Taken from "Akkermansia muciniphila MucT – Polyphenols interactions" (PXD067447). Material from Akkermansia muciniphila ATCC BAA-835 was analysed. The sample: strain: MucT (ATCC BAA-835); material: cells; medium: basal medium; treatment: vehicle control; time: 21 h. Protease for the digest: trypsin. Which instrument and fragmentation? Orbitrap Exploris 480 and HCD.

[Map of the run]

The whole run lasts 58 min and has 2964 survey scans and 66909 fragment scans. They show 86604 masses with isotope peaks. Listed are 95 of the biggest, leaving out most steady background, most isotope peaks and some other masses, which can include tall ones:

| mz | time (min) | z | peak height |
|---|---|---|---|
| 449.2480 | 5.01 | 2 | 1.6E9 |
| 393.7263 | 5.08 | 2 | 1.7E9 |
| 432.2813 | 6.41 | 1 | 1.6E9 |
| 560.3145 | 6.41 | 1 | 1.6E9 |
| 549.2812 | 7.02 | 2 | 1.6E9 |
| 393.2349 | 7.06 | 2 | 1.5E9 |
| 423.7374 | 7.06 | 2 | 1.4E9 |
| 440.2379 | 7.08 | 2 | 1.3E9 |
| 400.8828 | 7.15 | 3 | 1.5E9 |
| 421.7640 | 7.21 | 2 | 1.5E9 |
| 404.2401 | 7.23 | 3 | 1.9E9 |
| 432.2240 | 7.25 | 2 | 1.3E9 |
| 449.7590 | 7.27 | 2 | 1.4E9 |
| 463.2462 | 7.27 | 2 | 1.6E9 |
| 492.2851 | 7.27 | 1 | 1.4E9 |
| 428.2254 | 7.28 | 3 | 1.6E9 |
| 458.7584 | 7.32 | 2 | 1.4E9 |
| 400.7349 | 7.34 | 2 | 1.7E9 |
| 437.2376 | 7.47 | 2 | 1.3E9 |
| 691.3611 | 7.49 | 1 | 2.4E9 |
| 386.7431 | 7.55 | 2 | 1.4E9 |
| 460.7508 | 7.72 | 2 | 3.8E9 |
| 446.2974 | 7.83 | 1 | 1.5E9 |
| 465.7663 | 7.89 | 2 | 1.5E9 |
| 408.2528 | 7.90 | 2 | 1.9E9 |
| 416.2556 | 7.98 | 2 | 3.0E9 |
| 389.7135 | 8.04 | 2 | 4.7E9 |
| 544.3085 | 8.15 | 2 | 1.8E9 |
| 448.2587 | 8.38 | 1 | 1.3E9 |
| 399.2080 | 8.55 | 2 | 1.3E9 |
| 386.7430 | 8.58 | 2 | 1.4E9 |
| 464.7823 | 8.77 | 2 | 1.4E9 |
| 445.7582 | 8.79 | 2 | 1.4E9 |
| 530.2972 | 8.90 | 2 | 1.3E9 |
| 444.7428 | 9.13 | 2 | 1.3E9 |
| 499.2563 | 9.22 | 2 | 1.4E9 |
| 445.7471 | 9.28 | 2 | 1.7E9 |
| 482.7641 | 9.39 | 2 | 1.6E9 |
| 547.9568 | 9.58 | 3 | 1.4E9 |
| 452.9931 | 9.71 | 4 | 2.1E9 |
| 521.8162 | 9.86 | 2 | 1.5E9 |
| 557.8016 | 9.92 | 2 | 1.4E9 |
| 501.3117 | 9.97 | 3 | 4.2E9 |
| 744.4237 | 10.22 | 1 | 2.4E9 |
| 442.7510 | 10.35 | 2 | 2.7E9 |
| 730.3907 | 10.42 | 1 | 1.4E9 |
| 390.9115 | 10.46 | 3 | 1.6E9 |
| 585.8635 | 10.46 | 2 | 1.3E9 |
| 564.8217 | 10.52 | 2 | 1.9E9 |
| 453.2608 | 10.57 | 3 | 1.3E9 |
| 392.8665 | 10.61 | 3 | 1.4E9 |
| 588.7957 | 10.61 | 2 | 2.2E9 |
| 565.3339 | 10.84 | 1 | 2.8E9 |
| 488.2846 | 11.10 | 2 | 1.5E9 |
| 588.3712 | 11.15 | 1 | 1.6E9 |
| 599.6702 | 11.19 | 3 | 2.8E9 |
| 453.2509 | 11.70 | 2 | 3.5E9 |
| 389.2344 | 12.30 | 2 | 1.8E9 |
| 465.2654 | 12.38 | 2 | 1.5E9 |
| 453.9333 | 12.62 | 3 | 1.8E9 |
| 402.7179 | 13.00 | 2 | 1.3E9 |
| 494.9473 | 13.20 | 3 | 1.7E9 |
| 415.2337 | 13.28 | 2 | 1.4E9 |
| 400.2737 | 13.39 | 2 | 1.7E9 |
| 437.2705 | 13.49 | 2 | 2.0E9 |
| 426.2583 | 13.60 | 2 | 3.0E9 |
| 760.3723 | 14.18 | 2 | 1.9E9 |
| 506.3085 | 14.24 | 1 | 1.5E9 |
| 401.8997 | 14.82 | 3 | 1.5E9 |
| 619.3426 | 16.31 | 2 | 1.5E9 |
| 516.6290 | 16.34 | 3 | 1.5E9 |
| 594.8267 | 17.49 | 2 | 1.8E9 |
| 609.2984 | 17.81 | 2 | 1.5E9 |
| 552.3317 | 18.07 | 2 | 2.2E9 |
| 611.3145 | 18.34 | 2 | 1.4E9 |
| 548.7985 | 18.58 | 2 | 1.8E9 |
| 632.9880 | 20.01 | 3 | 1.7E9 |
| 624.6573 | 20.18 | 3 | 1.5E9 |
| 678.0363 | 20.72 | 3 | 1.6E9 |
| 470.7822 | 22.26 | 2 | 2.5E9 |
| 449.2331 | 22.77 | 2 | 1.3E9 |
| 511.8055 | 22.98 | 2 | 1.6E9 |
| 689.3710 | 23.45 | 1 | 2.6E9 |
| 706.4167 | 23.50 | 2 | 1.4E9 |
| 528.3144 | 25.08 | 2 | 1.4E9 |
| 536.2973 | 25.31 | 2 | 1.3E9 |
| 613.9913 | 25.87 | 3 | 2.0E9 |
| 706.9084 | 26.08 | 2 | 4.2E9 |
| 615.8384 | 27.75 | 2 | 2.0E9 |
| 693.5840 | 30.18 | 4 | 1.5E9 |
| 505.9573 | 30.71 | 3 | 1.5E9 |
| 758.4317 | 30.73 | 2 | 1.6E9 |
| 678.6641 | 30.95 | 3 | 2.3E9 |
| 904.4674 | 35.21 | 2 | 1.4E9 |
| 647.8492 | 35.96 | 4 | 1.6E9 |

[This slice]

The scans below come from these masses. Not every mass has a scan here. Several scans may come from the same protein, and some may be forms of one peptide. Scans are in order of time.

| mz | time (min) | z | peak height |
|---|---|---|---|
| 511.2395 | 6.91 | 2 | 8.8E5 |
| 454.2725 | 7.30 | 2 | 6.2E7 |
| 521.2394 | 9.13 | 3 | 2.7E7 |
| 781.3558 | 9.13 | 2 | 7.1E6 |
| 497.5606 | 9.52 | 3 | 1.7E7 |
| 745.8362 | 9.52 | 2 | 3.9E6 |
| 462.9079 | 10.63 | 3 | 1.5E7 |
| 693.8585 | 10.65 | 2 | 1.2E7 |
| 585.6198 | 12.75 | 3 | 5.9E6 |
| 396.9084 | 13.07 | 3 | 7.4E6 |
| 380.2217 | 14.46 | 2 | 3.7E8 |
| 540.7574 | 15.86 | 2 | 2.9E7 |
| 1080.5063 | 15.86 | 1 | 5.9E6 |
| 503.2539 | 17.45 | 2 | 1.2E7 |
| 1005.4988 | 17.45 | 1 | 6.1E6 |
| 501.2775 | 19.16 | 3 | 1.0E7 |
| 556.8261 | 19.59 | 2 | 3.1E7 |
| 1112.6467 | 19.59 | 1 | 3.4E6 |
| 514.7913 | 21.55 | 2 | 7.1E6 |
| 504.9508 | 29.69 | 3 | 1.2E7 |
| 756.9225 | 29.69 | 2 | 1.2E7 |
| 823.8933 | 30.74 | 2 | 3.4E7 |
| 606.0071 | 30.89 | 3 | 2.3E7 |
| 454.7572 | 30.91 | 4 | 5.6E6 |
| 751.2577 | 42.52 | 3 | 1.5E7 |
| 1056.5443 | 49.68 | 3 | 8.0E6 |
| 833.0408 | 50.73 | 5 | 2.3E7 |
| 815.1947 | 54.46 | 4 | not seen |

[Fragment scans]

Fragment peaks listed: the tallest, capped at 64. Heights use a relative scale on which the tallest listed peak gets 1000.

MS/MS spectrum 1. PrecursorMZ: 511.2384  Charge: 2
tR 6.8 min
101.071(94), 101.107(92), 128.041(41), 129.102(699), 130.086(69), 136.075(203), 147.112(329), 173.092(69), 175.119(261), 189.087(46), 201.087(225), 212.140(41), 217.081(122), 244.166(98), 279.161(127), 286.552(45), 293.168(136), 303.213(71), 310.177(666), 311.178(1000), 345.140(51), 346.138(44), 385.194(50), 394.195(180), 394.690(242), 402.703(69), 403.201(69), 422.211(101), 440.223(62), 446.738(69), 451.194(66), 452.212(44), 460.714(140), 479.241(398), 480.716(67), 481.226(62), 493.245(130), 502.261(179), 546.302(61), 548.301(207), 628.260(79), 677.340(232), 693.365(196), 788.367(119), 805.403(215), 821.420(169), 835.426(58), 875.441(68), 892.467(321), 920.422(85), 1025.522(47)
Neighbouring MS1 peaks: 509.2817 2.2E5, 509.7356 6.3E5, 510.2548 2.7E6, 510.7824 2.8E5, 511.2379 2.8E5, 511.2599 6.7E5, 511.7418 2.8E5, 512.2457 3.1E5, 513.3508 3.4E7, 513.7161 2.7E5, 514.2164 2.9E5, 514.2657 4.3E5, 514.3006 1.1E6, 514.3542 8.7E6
Peaks accounted for: none
Suggested sequence: no confident match

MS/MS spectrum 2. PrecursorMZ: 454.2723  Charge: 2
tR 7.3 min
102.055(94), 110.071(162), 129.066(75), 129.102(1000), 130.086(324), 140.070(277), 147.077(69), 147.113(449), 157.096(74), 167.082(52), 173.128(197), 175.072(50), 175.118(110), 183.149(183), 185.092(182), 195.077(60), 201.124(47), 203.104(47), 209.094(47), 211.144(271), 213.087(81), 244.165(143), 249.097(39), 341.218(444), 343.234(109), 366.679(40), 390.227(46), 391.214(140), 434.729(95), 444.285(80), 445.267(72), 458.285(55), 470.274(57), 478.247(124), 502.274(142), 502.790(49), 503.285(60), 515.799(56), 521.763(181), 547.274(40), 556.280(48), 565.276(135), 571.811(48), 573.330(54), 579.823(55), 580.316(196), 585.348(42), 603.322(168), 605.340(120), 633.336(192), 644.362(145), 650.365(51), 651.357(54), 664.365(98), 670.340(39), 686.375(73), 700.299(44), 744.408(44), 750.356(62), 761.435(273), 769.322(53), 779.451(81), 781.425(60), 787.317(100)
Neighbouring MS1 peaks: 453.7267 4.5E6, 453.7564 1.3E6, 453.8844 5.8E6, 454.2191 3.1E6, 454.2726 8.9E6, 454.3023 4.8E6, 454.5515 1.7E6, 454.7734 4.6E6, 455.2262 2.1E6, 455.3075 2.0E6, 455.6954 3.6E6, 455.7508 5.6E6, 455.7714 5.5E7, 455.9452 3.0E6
Peaks accounted for: none
Suggested sequence: unknown

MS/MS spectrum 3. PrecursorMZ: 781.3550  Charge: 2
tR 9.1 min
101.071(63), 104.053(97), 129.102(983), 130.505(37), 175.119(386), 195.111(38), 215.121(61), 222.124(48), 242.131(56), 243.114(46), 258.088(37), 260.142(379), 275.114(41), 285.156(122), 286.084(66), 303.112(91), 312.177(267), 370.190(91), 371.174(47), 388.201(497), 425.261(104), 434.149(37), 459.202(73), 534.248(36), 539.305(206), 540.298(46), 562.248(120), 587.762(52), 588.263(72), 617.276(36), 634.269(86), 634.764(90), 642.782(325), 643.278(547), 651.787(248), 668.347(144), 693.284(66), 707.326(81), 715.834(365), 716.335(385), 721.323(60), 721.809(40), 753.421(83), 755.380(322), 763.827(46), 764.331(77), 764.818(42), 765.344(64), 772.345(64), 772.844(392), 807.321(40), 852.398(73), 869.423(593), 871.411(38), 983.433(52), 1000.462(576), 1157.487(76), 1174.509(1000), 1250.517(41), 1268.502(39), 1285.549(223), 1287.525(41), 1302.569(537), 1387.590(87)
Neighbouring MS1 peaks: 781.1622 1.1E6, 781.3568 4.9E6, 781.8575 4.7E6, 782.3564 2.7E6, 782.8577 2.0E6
Peaks accounted for:
ion	m/z
immonium Q	101.071
immonium M	104.053
y1	175.119
b2-H2O	242.131
b2-NH3	243.114
b2	260.142
internal QC(+71.04)	303.112
y2	312.177
b3-H2O	370.190
b3-NH3	371.174
b3	388.201
y3	425.261
y4	539.305
b4	562.248
y9(2+)	587.762
y9(2+) iso1	588.263
y10-H2O(2+)	642.782
y10-NH3(2+)	643.278
y10(2+)	651.787
y5	668.347
b5	693.284
y11-NH3(2+)	707.326
y11(2+)	715.834
y11(2+) iso1	716.335
y6	755.380
parent-H2O(2+)	772.345
parent-NH3(2+)	772.844
y7-NH3	852.398
y7	869.423
y8-NH3	983.433
y8	1000.462
y9-NH3	1157.487
y9	1174.509
y10-NH3	1285.549
y10	1302.569
b11	1387.590
Suggested sequence: MKQC(+71.04)MNSENLHR
Conf.: probable

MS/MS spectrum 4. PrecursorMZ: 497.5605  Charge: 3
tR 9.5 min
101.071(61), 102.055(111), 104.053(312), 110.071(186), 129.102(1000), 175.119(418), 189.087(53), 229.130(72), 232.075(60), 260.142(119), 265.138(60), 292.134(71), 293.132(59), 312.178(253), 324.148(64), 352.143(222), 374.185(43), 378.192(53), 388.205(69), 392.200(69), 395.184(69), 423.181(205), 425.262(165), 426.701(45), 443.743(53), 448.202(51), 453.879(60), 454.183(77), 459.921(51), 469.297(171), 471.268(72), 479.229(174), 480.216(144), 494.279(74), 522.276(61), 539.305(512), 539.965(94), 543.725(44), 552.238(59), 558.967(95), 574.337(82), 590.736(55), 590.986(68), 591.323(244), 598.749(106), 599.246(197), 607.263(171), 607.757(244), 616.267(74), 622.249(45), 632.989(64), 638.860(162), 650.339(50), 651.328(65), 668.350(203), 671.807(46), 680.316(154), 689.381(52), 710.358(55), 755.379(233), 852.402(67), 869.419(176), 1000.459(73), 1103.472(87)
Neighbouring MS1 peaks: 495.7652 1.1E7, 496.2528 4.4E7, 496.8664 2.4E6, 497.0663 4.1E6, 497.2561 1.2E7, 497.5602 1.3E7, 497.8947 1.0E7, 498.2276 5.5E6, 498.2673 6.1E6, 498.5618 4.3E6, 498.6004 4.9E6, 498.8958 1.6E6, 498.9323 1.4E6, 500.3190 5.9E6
Against scan 3, the neutral mass is about 71.04 Da lighter. The peaks in common include scan 3's y1, y2, y3, y4, y5, y6, y7 and y8. Shifted by that mass, divided by the ion's charge: that scan's b5 to 622.249, y9 to 1103.472, y9(2+) to 552.238, y10(2+) to 616.267, y11(2+) to 680.316.
Peaks accounted for:
ion	m/z
immonium Q	101.071
immonium E	102.055
immonium M	104.053
immonium H	110.071
y1	175.119
internal QC	232.075
b2	260.142
y2	312.178
y6(2+)	378.192
b3	388.205
y3	425.262
y7-NH3(2+)	426.701
y11(3+)	453.879
y4-NH3	522.276
y4	539.305
y9-NH3(2+)	543.725
y9(2+)	552.238
y10-H2O(2+)	607.263
y10-NH3(2+)	607.757
y10(2+)	616.267
b5	622.249
y5-H2O	650.339
y5-NH3	651.328
y5	668.350
y11-NH3(2+)	671.807
y11(2+)	680.316
y6	755.379
y7-NH3	852.402
y7	869.419
y8	1000.459
y9	1103.472
Suggested sequence: MKQCMNSENLHR
Conf.: confident

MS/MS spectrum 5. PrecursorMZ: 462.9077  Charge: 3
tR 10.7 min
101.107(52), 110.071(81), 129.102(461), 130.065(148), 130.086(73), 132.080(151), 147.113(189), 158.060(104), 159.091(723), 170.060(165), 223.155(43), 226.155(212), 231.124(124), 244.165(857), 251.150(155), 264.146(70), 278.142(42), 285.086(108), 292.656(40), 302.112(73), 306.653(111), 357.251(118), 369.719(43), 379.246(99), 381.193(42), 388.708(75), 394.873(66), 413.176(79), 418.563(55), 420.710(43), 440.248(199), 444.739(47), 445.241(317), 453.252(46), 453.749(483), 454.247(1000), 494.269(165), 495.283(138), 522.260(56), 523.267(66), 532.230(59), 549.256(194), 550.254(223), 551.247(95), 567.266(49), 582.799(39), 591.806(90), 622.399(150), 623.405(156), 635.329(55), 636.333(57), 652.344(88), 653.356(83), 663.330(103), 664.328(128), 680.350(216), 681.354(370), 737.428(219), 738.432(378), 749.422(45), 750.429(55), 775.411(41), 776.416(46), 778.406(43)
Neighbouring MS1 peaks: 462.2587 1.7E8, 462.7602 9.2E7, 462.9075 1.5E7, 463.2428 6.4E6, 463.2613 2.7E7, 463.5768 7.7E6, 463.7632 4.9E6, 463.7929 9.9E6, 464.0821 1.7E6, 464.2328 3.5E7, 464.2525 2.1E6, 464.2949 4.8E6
Peaks accounted for:
ion	m/z
immonium K	101.107
immonium H	110.071
b4(2+)	278.142
b5(2+)	306.653
b7(2+)	420.710
b10-H2O(2+)	582.799
b10(2+)	591.806
y7	775.411
Suggested sequence: FRNHGVEVKDVS
Conf.: probable
Probable co-eluting peptide: WDKHLPK, charge 2, m/z 462.26; its peaks: y1 147.113, y2 244.165, b2 302.112, y3 357.251, b4 567.266, y5 622.399, b5 680.350, y6 737.428

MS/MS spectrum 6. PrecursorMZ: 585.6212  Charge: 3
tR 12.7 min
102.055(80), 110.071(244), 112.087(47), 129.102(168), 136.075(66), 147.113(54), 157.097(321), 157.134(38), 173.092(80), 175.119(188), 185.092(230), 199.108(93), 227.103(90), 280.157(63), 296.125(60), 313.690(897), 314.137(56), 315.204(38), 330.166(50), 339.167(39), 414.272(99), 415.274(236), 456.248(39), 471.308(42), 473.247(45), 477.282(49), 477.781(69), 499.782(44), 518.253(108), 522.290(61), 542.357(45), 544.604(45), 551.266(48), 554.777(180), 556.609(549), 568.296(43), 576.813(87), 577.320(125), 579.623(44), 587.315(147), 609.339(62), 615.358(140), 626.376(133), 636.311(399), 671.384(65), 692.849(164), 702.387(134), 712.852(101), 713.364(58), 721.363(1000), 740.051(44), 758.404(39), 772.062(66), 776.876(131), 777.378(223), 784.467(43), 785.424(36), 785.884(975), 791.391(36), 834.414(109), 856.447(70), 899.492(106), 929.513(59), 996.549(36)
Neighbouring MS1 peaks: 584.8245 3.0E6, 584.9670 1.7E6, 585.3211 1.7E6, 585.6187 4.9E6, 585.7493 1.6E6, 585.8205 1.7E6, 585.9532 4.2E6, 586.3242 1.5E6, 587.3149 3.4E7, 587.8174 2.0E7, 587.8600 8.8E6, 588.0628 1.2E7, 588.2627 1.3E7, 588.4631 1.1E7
Peaks accounted for:
ion	m/z
immonium E	102.055
immonium R-NH3	112.087
immonium Y	136.075
a2	157.097
y1	175.119
b2	185.092
internal PE-CO	199.108
internal PE	227.103
y4(2+)	280.157
b3-H2O	296.125
b3	314.137
y7(2+)	473.247
y8(2+)	554.777
y13(3+)	556.609
y9(2+)	636.311
y10(2+)	692.849
y11-NH3(2+)	712.852
y11(2+)	721.363
y12-H2O(2+)	776.876
y12-NH3(2+)	777.378
y12(2+)	785.884
y13(2+)	834.414
Suggested sequence: SPEGLYYKEENRNR
Conf.: confident

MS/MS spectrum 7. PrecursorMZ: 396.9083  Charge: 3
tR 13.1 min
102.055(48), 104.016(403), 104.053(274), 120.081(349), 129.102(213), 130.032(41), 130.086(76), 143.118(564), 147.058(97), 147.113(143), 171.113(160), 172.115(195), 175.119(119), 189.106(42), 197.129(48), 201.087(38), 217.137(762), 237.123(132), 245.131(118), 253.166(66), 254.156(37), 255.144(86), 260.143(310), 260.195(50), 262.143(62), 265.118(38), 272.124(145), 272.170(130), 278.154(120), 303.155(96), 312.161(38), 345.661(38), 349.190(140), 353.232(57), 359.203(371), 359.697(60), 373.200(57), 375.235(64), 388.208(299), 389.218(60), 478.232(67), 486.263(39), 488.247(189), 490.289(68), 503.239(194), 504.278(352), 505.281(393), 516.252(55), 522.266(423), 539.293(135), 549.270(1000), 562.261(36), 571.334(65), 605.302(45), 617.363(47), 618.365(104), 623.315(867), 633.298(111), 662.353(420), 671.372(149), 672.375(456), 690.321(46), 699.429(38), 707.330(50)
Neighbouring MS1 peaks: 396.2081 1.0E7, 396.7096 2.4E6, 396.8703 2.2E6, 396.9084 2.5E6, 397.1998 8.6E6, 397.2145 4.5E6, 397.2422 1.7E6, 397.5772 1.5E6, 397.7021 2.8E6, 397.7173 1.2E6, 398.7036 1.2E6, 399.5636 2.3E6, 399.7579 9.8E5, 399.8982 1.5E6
Peaks accounted for:
ion	m/z
immonium E	102.055
immonium F	120.081
y1-H2O	129.102
y1-NH3	130.086
y1	147.113
b3-H2O(2+)	175.119
b2-NH3	253.166
y2	260.195
y4	490.289
b5	571.334
b6	699.429
Suggested sequence: LRPFGKTELK
Conf.: probable

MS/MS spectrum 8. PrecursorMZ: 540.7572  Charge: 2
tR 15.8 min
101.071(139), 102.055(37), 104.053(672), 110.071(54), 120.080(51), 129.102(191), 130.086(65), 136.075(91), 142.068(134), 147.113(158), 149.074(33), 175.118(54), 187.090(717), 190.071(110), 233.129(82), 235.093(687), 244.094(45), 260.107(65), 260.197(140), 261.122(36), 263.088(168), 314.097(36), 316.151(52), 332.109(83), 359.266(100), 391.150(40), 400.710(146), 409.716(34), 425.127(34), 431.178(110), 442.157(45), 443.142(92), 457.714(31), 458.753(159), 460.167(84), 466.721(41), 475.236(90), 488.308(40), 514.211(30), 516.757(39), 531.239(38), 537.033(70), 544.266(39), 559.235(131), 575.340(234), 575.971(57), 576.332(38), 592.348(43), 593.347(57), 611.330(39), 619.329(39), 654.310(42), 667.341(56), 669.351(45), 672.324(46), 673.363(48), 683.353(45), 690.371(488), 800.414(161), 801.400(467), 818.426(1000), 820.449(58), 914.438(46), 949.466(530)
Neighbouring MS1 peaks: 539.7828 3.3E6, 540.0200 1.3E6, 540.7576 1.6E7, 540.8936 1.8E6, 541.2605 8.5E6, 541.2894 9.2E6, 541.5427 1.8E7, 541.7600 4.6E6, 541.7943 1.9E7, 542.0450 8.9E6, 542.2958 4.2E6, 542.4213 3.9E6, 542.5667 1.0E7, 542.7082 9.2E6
Peaks accounted for:
ion	m/z
immonium Q	101.071
immonium E	102.055
immonium M	104.053
y1-H2O	129.102
y1-NH3	130.086
y1	147.113
a2	235.093
internal QD	244.094
internal MQ	260.107
y2	260.197
b2	263.088
internal DSE-H2O	314.097
internal SEV	316.151
internal DSE	332.109
y3	359.266
b3	391.150
y7-H2O(2+)	400.710
y7(2+)	409.716
internal DSEV	431.178
internal QDSE	460.167
y8-NH3(2+)	466.721
y8(2+)	475.236
y4	488.308
y5	575.340
y6	690.371
y7-H2O	800.414
y7-NH3	801.400
y7	818.426
y8	949.466
Suggested sequence: MMQDSEVIK
Conf.: confident

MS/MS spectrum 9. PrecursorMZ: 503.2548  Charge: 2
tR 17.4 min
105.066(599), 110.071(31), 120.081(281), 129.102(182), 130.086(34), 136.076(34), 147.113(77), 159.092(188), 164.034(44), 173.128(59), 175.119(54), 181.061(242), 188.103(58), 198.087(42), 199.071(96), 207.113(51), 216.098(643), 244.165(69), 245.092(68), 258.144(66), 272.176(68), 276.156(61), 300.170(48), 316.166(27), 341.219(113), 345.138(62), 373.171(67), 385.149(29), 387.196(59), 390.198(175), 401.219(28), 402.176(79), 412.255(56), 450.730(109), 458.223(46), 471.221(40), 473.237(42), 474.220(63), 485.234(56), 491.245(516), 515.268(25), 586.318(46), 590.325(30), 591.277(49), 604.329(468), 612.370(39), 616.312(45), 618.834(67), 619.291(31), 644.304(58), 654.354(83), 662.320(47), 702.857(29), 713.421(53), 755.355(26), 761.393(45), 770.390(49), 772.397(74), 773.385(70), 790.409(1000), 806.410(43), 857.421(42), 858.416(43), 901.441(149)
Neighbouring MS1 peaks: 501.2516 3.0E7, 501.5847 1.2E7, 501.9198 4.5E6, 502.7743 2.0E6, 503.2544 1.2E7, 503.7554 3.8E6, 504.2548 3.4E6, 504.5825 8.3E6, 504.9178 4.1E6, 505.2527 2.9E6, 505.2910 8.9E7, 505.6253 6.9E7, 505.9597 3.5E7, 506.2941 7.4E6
Peaks accounted for:
ion	m/z
y1-H2O	129.102
y1-NH3	130.086
y1	147.113
immonium W	159.092
a2	188.103
b2-H2O	198.087
b2-NH3	199.071
b2	216.098
y2-H2O	258.144
internal WL-CO	272.176
y2	276.156
internal WL	300.170
internal TNE	345.138
y3-NH3	373.171
b3-NH3	385.149
y6-NH3(2+)	387.196
y3	390.198
internal WLT	401.219
b3	402.176
y7-H2O(2+)	450.730
internal LTNE	458.223
y4-H2O	473.237
y4-NH3	474.220
y4	491.245
y5-H2O	586.318
y5	604.329
b5	616.312
y6-H2O	772.397
y6-NH3	773.385
y6	790.409
y7-NH3	901.441
Suggested sequence: SQWLTNEK
Conf.: confident

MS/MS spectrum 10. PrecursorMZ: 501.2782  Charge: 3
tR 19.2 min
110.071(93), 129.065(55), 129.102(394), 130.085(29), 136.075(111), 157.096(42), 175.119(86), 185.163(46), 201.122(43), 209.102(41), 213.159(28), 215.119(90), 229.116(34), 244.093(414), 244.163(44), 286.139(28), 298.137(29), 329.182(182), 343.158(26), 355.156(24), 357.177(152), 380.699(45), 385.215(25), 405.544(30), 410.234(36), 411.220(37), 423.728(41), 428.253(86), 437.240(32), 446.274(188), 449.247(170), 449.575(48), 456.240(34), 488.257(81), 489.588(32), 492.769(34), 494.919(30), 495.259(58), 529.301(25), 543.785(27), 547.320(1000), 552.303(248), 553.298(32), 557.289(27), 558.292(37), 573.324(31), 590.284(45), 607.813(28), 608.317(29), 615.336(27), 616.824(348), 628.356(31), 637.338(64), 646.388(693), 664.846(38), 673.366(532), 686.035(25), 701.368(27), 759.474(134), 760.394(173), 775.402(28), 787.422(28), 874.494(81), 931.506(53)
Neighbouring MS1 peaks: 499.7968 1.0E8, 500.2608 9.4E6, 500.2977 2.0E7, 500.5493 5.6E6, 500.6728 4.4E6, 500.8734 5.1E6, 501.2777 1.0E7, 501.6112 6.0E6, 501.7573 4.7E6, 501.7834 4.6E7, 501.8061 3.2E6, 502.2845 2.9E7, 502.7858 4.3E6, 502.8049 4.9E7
Peaks accounted for:
ion	m/z
a2	129.102
b2	157.096
y1	175.119
y10(3+)	449.247
y7(2+)	488.257
y8-NH3(2+)	543.785
y8(2+)	552.303
b10(2+)	607.813
y9-NH3(2+)	608.317
y9(2+)	616.824
y10(2+)	673.366
Suggested sequence: GVLEKEC(+71.04)DRLIR
Conf.: likely

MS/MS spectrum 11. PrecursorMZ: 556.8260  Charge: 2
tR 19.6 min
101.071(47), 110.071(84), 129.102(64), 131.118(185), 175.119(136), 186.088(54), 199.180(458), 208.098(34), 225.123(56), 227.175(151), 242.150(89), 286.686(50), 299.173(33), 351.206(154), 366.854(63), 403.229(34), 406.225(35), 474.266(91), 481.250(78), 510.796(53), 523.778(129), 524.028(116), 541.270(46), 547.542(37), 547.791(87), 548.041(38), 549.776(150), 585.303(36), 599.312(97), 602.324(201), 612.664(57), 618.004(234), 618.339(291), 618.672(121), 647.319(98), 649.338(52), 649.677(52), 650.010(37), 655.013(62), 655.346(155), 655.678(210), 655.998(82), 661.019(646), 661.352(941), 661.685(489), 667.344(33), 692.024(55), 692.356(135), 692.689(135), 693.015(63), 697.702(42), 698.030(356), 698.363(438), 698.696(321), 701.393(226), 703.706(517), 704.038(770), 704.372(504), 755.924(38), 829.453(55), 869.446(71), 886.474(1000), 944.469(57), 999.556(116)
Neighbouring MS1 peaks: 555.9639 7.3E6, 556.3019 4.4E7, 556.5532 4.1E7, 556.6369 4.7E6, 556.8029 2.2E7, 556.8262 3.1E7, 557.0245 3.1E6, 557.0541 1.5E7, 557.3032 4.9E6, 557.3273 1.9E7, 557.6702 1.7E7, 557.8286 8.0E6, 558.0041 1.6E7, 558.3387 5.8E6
Peaks accounted for:
ion	m/z
immonium Q	101.071
y1	175.119
a2	199.180
b2	227.175
internal IGQ	299.173
y3	403.229
y7-H2O(2+)	406.225
y4	474.266
y5-NH3	585.303
y5	602.324
y6	701.393
y7	829.453
y8-NH3	869.446
y8	886.474
y9	999.556
Suggested sequence: IIGQVQAIDR
Conf.: confident

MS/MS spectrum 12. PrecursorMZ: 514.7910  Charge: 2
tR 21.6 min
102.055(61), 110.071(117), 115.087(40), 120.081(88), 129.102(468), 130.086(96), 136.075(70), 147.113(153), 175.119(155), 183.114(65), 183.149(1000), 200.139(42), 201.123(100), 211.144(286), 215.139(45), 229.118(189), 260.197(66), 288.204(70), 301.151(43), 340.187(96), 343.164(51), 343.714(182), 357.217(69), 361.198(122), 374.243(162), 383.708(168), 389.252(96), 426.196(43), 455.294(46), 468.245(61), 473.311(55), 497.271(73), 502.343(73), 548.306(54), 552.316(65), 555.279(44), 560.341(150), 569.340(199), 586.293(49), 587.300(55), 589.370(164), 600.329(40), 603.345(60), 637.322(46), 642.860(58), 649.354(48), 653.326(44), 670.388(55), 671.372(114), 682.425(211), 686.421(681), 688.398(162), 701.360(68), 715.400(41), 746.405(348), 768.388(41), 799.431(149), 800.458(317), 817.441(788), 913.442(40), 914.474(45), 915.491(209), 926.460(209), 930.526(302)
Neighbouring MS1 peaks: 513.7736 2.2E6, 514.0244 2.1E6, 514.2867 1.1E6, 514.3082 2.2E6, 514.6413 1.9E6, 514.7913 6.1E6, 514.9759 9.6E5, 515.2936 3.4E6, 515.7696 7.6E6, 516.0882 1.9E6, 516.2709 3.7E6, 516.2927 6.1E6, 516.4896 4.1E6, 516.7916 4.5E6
Peaks accounted for:
ion	m/z
y1	175.119
a2	201.123
b2	229.118
y2	288.204
b3	343.164
y6(2+)	343.714
y3	389.252
y5	589.370
y6	686.421
y7	800.458
y8	915.491
Suggested sequence: LDNPSLTIR
Conf.: confident

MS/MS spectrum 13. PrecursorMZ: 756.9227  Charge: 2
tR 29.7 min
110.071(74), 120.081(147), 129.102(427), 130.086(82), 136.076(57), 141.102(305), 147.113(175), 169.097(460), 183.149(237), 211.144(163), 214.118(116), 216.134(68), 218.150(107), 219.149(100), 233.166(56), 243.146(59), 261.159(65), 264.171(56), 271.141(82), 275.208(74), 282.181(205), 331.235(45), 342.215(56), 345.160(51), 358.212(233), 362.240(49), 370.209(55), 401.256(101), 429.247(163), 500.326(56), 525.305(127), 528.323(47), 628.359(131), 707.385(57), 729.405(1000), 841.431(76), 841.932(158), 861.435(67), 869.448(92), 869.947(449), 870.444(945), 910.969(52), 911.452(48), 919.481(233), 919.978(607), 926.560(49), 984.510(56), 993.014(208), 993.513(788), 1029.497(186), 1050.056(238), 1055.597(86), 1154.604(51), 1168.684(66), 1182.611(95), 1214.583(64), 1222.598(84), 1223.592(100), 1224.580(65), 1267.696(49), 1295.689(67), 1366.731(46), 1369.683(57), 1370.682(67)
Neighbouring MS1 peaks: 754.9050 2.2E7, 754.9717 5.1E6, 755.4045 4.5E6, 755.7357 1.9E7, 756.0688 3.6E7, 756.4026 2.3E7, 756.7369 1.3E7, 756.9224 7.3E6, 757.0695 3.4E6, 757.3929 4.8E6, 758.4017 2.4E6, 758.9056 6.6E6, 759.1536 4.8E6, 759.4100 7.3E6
Peaks accounted for:
ion	m/z
y1-H2O	129.102
y1-NH3	130.086
y1	147.113
b2	214.118
y2	218.150
y3	331.235
b3	345.160
y12(2+)	707.385
y8	926.560
y9	1055.597
y10	1168.684
b10	1182.611
a11	1267.696
b11	1295.689
b12	1366.731
Suggested sequence: VNMLEGRPWVIAK
Conf.: probable

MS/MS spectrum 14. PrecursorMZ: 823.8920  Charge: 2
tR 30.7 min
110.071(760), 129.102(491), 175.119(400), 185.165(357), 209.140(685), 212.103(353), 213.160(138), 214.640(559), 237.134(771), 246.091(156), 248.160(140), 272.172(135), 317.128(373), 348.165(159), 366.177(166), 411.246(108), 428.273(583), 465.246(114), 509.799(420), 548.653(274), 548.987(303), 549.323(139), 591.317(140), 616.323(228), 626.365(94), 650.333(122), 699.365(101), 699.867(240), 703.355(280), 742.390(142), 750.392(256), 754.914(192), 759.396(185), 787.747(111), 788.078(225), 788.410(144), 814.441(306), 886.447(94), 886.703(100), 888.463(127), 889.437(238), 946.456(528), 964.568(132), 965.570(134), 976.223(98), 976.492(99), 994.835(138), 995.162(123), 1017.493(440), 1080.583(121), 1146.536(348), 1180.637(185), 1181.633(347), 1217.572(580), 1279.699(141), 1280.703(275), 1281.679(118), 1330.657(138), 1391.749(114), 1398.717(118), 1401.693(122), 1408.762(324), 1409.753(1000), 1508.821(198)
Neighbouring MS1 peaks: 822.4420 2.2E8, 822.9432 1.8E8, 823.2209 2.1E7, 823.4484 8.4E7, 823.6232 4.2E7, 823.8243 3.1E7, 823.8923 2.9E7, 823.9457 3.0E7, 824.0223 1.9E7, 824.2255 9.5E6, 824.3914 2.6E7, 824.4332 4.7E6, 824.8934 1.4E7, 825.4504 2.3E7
Peaks accounted for:
ion	m/z
y1-H2O	129.102
b2	246.091
y2	248.160
b3	317.128
y9-NH3	976.492
y12	1330.657
y13	1401.693
Suggested sequence: MNASYSSK(+42.01)KDSSATK
Conf.: unlikely
Competing matches: MNASYSSKK(+42.01)DSSATK [unlikely]
The peaks do not settle the modification site.

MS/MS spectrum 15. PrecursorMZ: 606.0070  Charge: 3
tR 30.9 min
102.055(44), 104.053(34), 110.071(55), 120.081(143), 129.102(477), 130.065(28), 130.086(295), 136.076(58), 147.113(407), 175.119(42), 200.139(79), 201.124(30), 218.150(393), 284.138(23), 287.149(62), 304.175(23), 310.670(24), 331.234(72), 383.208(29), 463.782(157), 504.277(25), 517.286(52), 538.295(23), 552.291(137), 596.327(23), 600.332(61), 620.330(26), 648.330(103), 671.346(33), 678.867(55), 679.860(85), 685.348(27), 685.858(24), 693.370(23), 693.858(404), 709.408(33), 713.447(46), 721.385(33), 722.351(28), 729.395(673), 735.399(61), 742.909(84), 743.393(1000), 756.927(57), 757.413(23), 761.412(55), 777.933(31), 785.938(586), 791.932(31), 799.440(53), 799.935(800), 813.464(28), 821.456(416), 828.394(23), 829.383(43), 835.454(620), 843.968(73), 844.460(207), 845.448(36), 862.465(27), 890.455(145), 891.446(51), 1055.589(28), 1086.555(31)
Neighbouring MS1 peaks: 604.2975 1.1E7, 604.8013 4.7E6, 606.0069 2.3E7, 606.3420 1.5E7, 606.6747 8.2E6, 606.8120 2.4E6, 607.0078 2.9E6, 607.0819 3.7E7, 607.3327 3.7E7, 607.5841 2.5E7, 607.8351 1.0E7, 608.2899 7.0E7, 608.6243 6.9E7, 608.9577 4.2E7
Against scan 13, the neutral mass is about 303.17 Da heavier. Recurring here: scan 13's y1, y2, y3 and y9. Moved by the same mass: scan 13's b2 to 517.286 (b4 here), b3 to 648.330 (b5 here).
Peaks accounted for:
ion	m/z
immonium E	102.055
immonium M	104.053
immonium F	120.081
y1-H2O	129.102
y1-NH3	130.086
y1	147.113
y2-H2O	200.139
y2-NH3	201.124
y2	218.150
internal PW	284.138
b2-NH3	287.149
b2	304.175
y3	331.234
internal PWV	383.208
y8(2+)	463.782
b4	517.286
b9(2+)	552.291
parent-NH3(3+)	600.332
a5	620.330
b5	648.330
b11-NH3(2+)	685.348
b11(2+)	693.858
b12(2+)	743.393
y13(2+)	756.927
b6	761.412
b13(2+)	799.935
b14(2+)	835.454
a7	862.465
b7	890.455
y9	1055.589
b9-NH3	1086.555
Suggested sequence: FRVNMLEGRPWVIAK
Conf.: confident

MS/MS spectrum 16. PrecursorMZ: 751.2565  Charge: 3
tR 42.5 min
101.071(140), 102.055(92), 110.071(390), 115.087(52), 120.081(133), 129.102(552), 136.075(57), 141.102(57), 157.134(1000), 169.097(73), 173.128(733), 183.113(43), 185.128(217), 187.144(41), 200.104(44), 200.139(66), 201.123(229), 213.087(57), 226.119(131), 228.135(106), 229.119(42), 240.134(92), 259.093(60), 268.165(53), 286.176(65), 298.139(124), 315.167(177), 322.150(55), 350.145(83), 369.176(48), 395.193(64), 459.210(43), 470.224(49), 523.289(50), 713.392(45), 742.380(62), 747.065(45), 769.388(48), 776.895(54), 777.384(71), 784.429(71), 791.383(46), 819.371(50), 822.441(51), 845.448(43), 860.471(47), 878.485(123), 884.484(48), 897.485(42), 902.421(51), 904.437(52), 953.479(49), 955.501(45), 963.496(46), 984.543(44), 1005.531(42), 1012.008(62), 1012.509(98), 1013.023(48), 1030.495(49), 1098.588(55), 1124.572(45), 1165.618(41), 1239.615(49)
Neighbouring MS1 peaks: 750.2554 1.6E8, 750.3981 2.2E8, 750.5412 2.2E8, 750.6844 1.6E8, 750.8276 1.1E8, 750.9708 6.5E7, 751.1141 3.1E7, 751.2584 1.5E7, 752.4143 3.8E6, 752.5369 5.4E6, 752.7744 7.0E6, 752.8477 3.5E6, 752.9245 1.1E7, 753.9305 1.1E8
Peaks accounted for: none
Suggested sequence: unknown

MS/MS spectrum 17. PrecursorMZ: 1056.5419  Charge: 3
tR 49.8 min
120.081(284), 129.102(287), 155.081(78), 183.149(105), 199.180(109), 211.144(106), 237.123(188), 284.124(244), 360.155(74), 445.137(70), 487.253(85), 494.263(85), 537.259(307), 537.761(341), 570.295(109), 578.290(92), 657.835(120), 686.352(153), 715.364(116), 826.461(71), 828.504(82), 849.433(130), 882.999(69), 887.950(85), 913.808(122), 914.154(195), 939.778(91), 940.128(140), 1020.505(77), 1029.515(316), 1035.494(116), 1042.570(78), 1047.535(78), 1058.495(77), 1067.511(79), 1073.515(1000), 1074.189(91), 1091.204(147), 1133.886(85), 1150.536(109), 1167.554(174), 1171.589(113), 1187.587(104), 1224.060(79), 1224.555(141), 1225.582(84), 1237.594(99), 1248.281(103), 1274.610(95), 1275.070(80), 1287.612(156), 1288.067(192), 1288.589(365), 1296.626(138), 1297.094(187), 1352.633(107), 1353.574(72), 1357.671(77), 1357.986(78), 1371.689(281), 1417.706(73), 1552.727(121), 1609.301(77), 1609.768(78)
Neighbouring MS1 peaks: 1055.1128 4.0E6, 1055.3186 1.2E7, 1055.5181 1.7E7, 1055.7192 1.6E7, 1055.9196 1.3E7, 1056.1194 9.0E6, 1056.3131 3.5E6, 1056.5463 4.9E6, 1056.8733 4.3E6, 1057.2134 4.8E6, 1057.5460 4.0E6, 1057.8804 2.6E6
Peaks accounted for:
ion	m/z
y1-H2O	129.102
a2	199.180
y13(2+)	686.352
y8	828.504
b15(2+)	849.433
y10	1042.570
y13	1371.689
Suggested sequence: IIGQVQAIDRMIDEDVPCEDVLAQLNAAK
Conf.: possible

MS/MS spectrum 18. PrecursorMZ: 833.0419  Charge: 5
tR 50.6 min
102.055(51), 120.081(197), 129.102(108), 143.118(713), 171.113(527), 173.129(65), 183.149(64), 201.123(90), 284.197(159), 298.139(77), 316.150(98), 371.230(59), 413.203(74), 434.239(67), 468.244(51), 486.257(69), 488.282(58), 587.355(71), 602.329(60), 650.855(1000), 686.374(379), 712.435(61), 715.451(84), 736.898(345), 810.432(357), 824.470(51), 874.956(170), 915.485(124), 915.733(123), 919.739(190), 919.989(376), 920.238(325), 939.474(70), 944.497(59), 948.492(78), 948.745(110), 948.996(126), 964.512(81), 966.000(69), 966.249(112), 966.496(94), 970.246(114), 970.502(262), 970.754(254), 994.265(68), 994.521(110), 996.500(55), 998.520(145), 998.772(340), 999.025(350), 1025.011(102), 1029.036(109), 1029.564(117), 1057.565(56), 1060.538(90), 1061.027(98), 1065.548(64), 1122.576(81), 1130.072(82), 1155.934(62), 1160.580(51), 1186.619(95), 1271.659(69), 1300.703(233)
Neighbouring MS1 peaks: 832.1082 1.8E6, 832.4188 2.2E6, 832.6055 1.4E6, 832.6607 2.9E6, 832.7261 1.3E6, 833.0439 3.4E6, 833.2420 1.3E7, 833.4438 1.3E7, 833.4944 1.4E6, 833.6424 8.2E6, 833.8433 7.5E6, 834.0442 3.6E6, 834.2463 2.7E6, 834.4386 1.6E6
Peaks accounted for: none
Suggested sequence: no reliable match

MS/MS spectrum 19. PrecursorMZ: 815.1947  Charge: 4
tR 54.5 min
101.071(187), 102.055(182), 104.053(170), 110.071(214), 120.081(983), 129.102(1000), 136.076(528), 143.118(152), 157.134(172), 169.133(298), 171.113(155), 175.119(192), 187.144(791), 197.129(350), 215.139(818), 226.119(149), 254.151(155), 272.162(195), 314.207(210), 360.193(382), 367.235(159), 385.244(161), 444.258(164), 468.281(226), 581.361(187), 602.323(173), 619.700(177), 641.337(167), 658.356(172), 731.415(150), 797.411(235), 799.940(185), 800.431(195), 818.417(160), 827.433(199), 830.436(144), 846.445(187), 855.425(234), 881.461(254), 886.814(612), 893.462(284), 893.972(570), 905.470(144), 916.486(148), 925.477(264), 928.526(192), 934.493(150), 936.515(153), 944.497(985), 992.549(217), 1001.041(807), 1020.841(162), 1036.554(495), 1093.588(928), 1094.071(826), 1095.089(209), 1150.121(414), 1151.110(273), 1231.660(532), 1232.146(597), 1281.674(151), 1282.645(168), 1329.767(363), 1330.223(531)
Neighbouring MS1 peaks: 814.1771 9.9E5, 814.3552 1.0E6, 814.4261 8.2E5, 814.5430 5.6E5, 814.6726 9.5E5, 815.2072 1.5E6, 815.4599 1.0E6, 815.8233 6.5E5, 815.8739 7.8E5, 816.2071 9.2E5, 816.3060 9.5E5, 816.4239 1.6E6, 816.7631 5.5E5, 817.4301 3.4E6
Peaks accounted for: none
Suggested sequence: unidentified

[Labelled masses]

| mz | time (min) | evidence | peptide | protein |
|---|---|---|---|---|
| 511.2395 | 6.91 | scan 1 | unknown | - |
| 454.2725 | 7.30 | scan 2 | unknown | - |
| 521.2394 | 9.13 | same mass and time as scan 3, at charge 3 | MKQC(+71.04)MNSENLHR | Metal-sensitive transcriptional repressor (B2UN44) |
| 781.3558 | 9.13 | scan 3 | MKQC(+71.04)MNSENLHR | Metal-sensitive transcriptional repressor (B2UN44) |
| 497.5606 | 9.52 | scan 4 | MKQCMNSENLHR | Metal-sensitive transcriptional repressor (B2UN44) |
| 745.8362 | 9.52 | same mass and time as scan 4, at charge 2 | MKQCMNSENLHR | Metal-sensitive transcriptional repressor (B2UN44) |
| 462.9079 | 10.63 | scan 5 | FRNHGVEVKDVS | YcxB-like protein domain-containing protein (B2UP86) |
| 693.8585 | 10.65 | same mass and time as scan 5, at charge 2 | FRNHGVEVKDVS | YcxB-like protein domain-containing protein (B2UP86) |
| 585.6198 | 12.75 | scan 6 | SPEGLYYKEENRNR | Molybdopterin oxidoreductase, iron-sulfur binding subunit (B2URF4) |
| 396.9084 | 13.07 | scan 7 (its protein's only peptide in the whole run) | LRPFGKTELK | rlmH (rests on one peptide) |
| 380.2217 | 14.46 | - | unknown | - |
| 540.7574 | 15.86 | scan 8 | MMQDSEVIK | YcxB-like protein domain-containing protein (B2UP86) |
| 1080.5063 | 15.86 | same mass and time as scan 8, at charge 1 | MMQDSEVIK | YcxB-like protein domain-containing protein (B2UP86) |
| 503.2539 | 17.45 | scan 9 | SQWLTNEK | Riboflavin biosynthesis protein RibD (B2UQB1) |
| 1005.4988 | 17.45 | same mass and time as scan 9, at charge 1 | SQWLTNEK | Riboflavin biosynthesis protein RibD (B2UQB1) |
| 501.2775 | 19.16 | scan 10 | GVLEKEC(+71.04)DRLIR (uncertain) | Riboflavin biosynthesis protein RibD (B2UQB1), if the peptide is right |
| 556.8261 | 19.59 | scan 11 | IIGQVQAIDR | Metal-sensitive transcriptional repressor (B2UN44) |
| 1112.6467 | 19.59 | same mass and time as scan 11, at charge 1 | IIGQVQAIDR | Metal-sensitive transcriptional repressor (B2UN44) |
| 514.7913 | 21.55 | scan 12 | LDNPSLTIR | Riboflavin biosynthesis protein RibD (B2UQB1) |
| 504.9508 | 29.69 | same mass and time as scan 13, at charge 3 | VNMLEGRPWVIAK | Riboflavin biosynthesis protein RibD (B2UQB1) |
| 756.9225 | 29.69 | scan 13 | VNMLEGRPWVIAK | Riboflavin biosynthesis protein RibD (B2UQB1) |
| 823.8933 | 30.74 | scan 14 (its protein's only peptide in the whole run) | MNASYSSK(+42.01)KDSSATK (only a guess) | DUF2589 domain-containing protein (A0A6N2VDD1), if the peptide is right (rests on one peptide) |
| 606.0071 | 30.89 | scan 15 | FRVNMLEGRPWVIAK | Riboflavin biosynthesis protein RibD (B2UQB1) |
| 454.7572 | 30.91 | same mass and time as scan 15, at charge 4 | FRVNMLEGRPWVIAK | Riboflavin biosynthesis protein RibD (B2UQB1) |
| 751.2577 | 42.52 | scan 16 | unknown | - |
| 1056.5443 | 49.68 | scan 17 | IIGQVQAIDRMIDEDVPCEDVLAQLNAAK (uncertain) | Metal-sensitive transcriptional repressor (B2UN44), if the peptide is right |
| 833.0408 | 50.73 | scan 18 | unknown | - |
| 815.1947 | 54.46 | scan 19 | unknown | - |

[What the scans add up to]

- Scans 3, 4 and 11: 2 peptides of Metal-sensitive transcriptional repressor (Amuc_1838, B2UN44). These scans cover residues 1-12 and 17-26 of its 91 residues. Scan 17 may belong here too.
- Scans 5 and 8: 2 peptides of YcxB-like protein domain-containing protein (Amuc_2047, B2UP86). These scans cover residues 1-9 and 168-179 of its 179 residues.
- Scans 9, 12, 13 and 15: 4 peptides of Riboflavin biosynthesis protein RibD (Amuc_0813, B2UQB1). These scans cover residues 152-166, 182-189 and 213-221 of its 356 residues. Scan 10 may belong here too.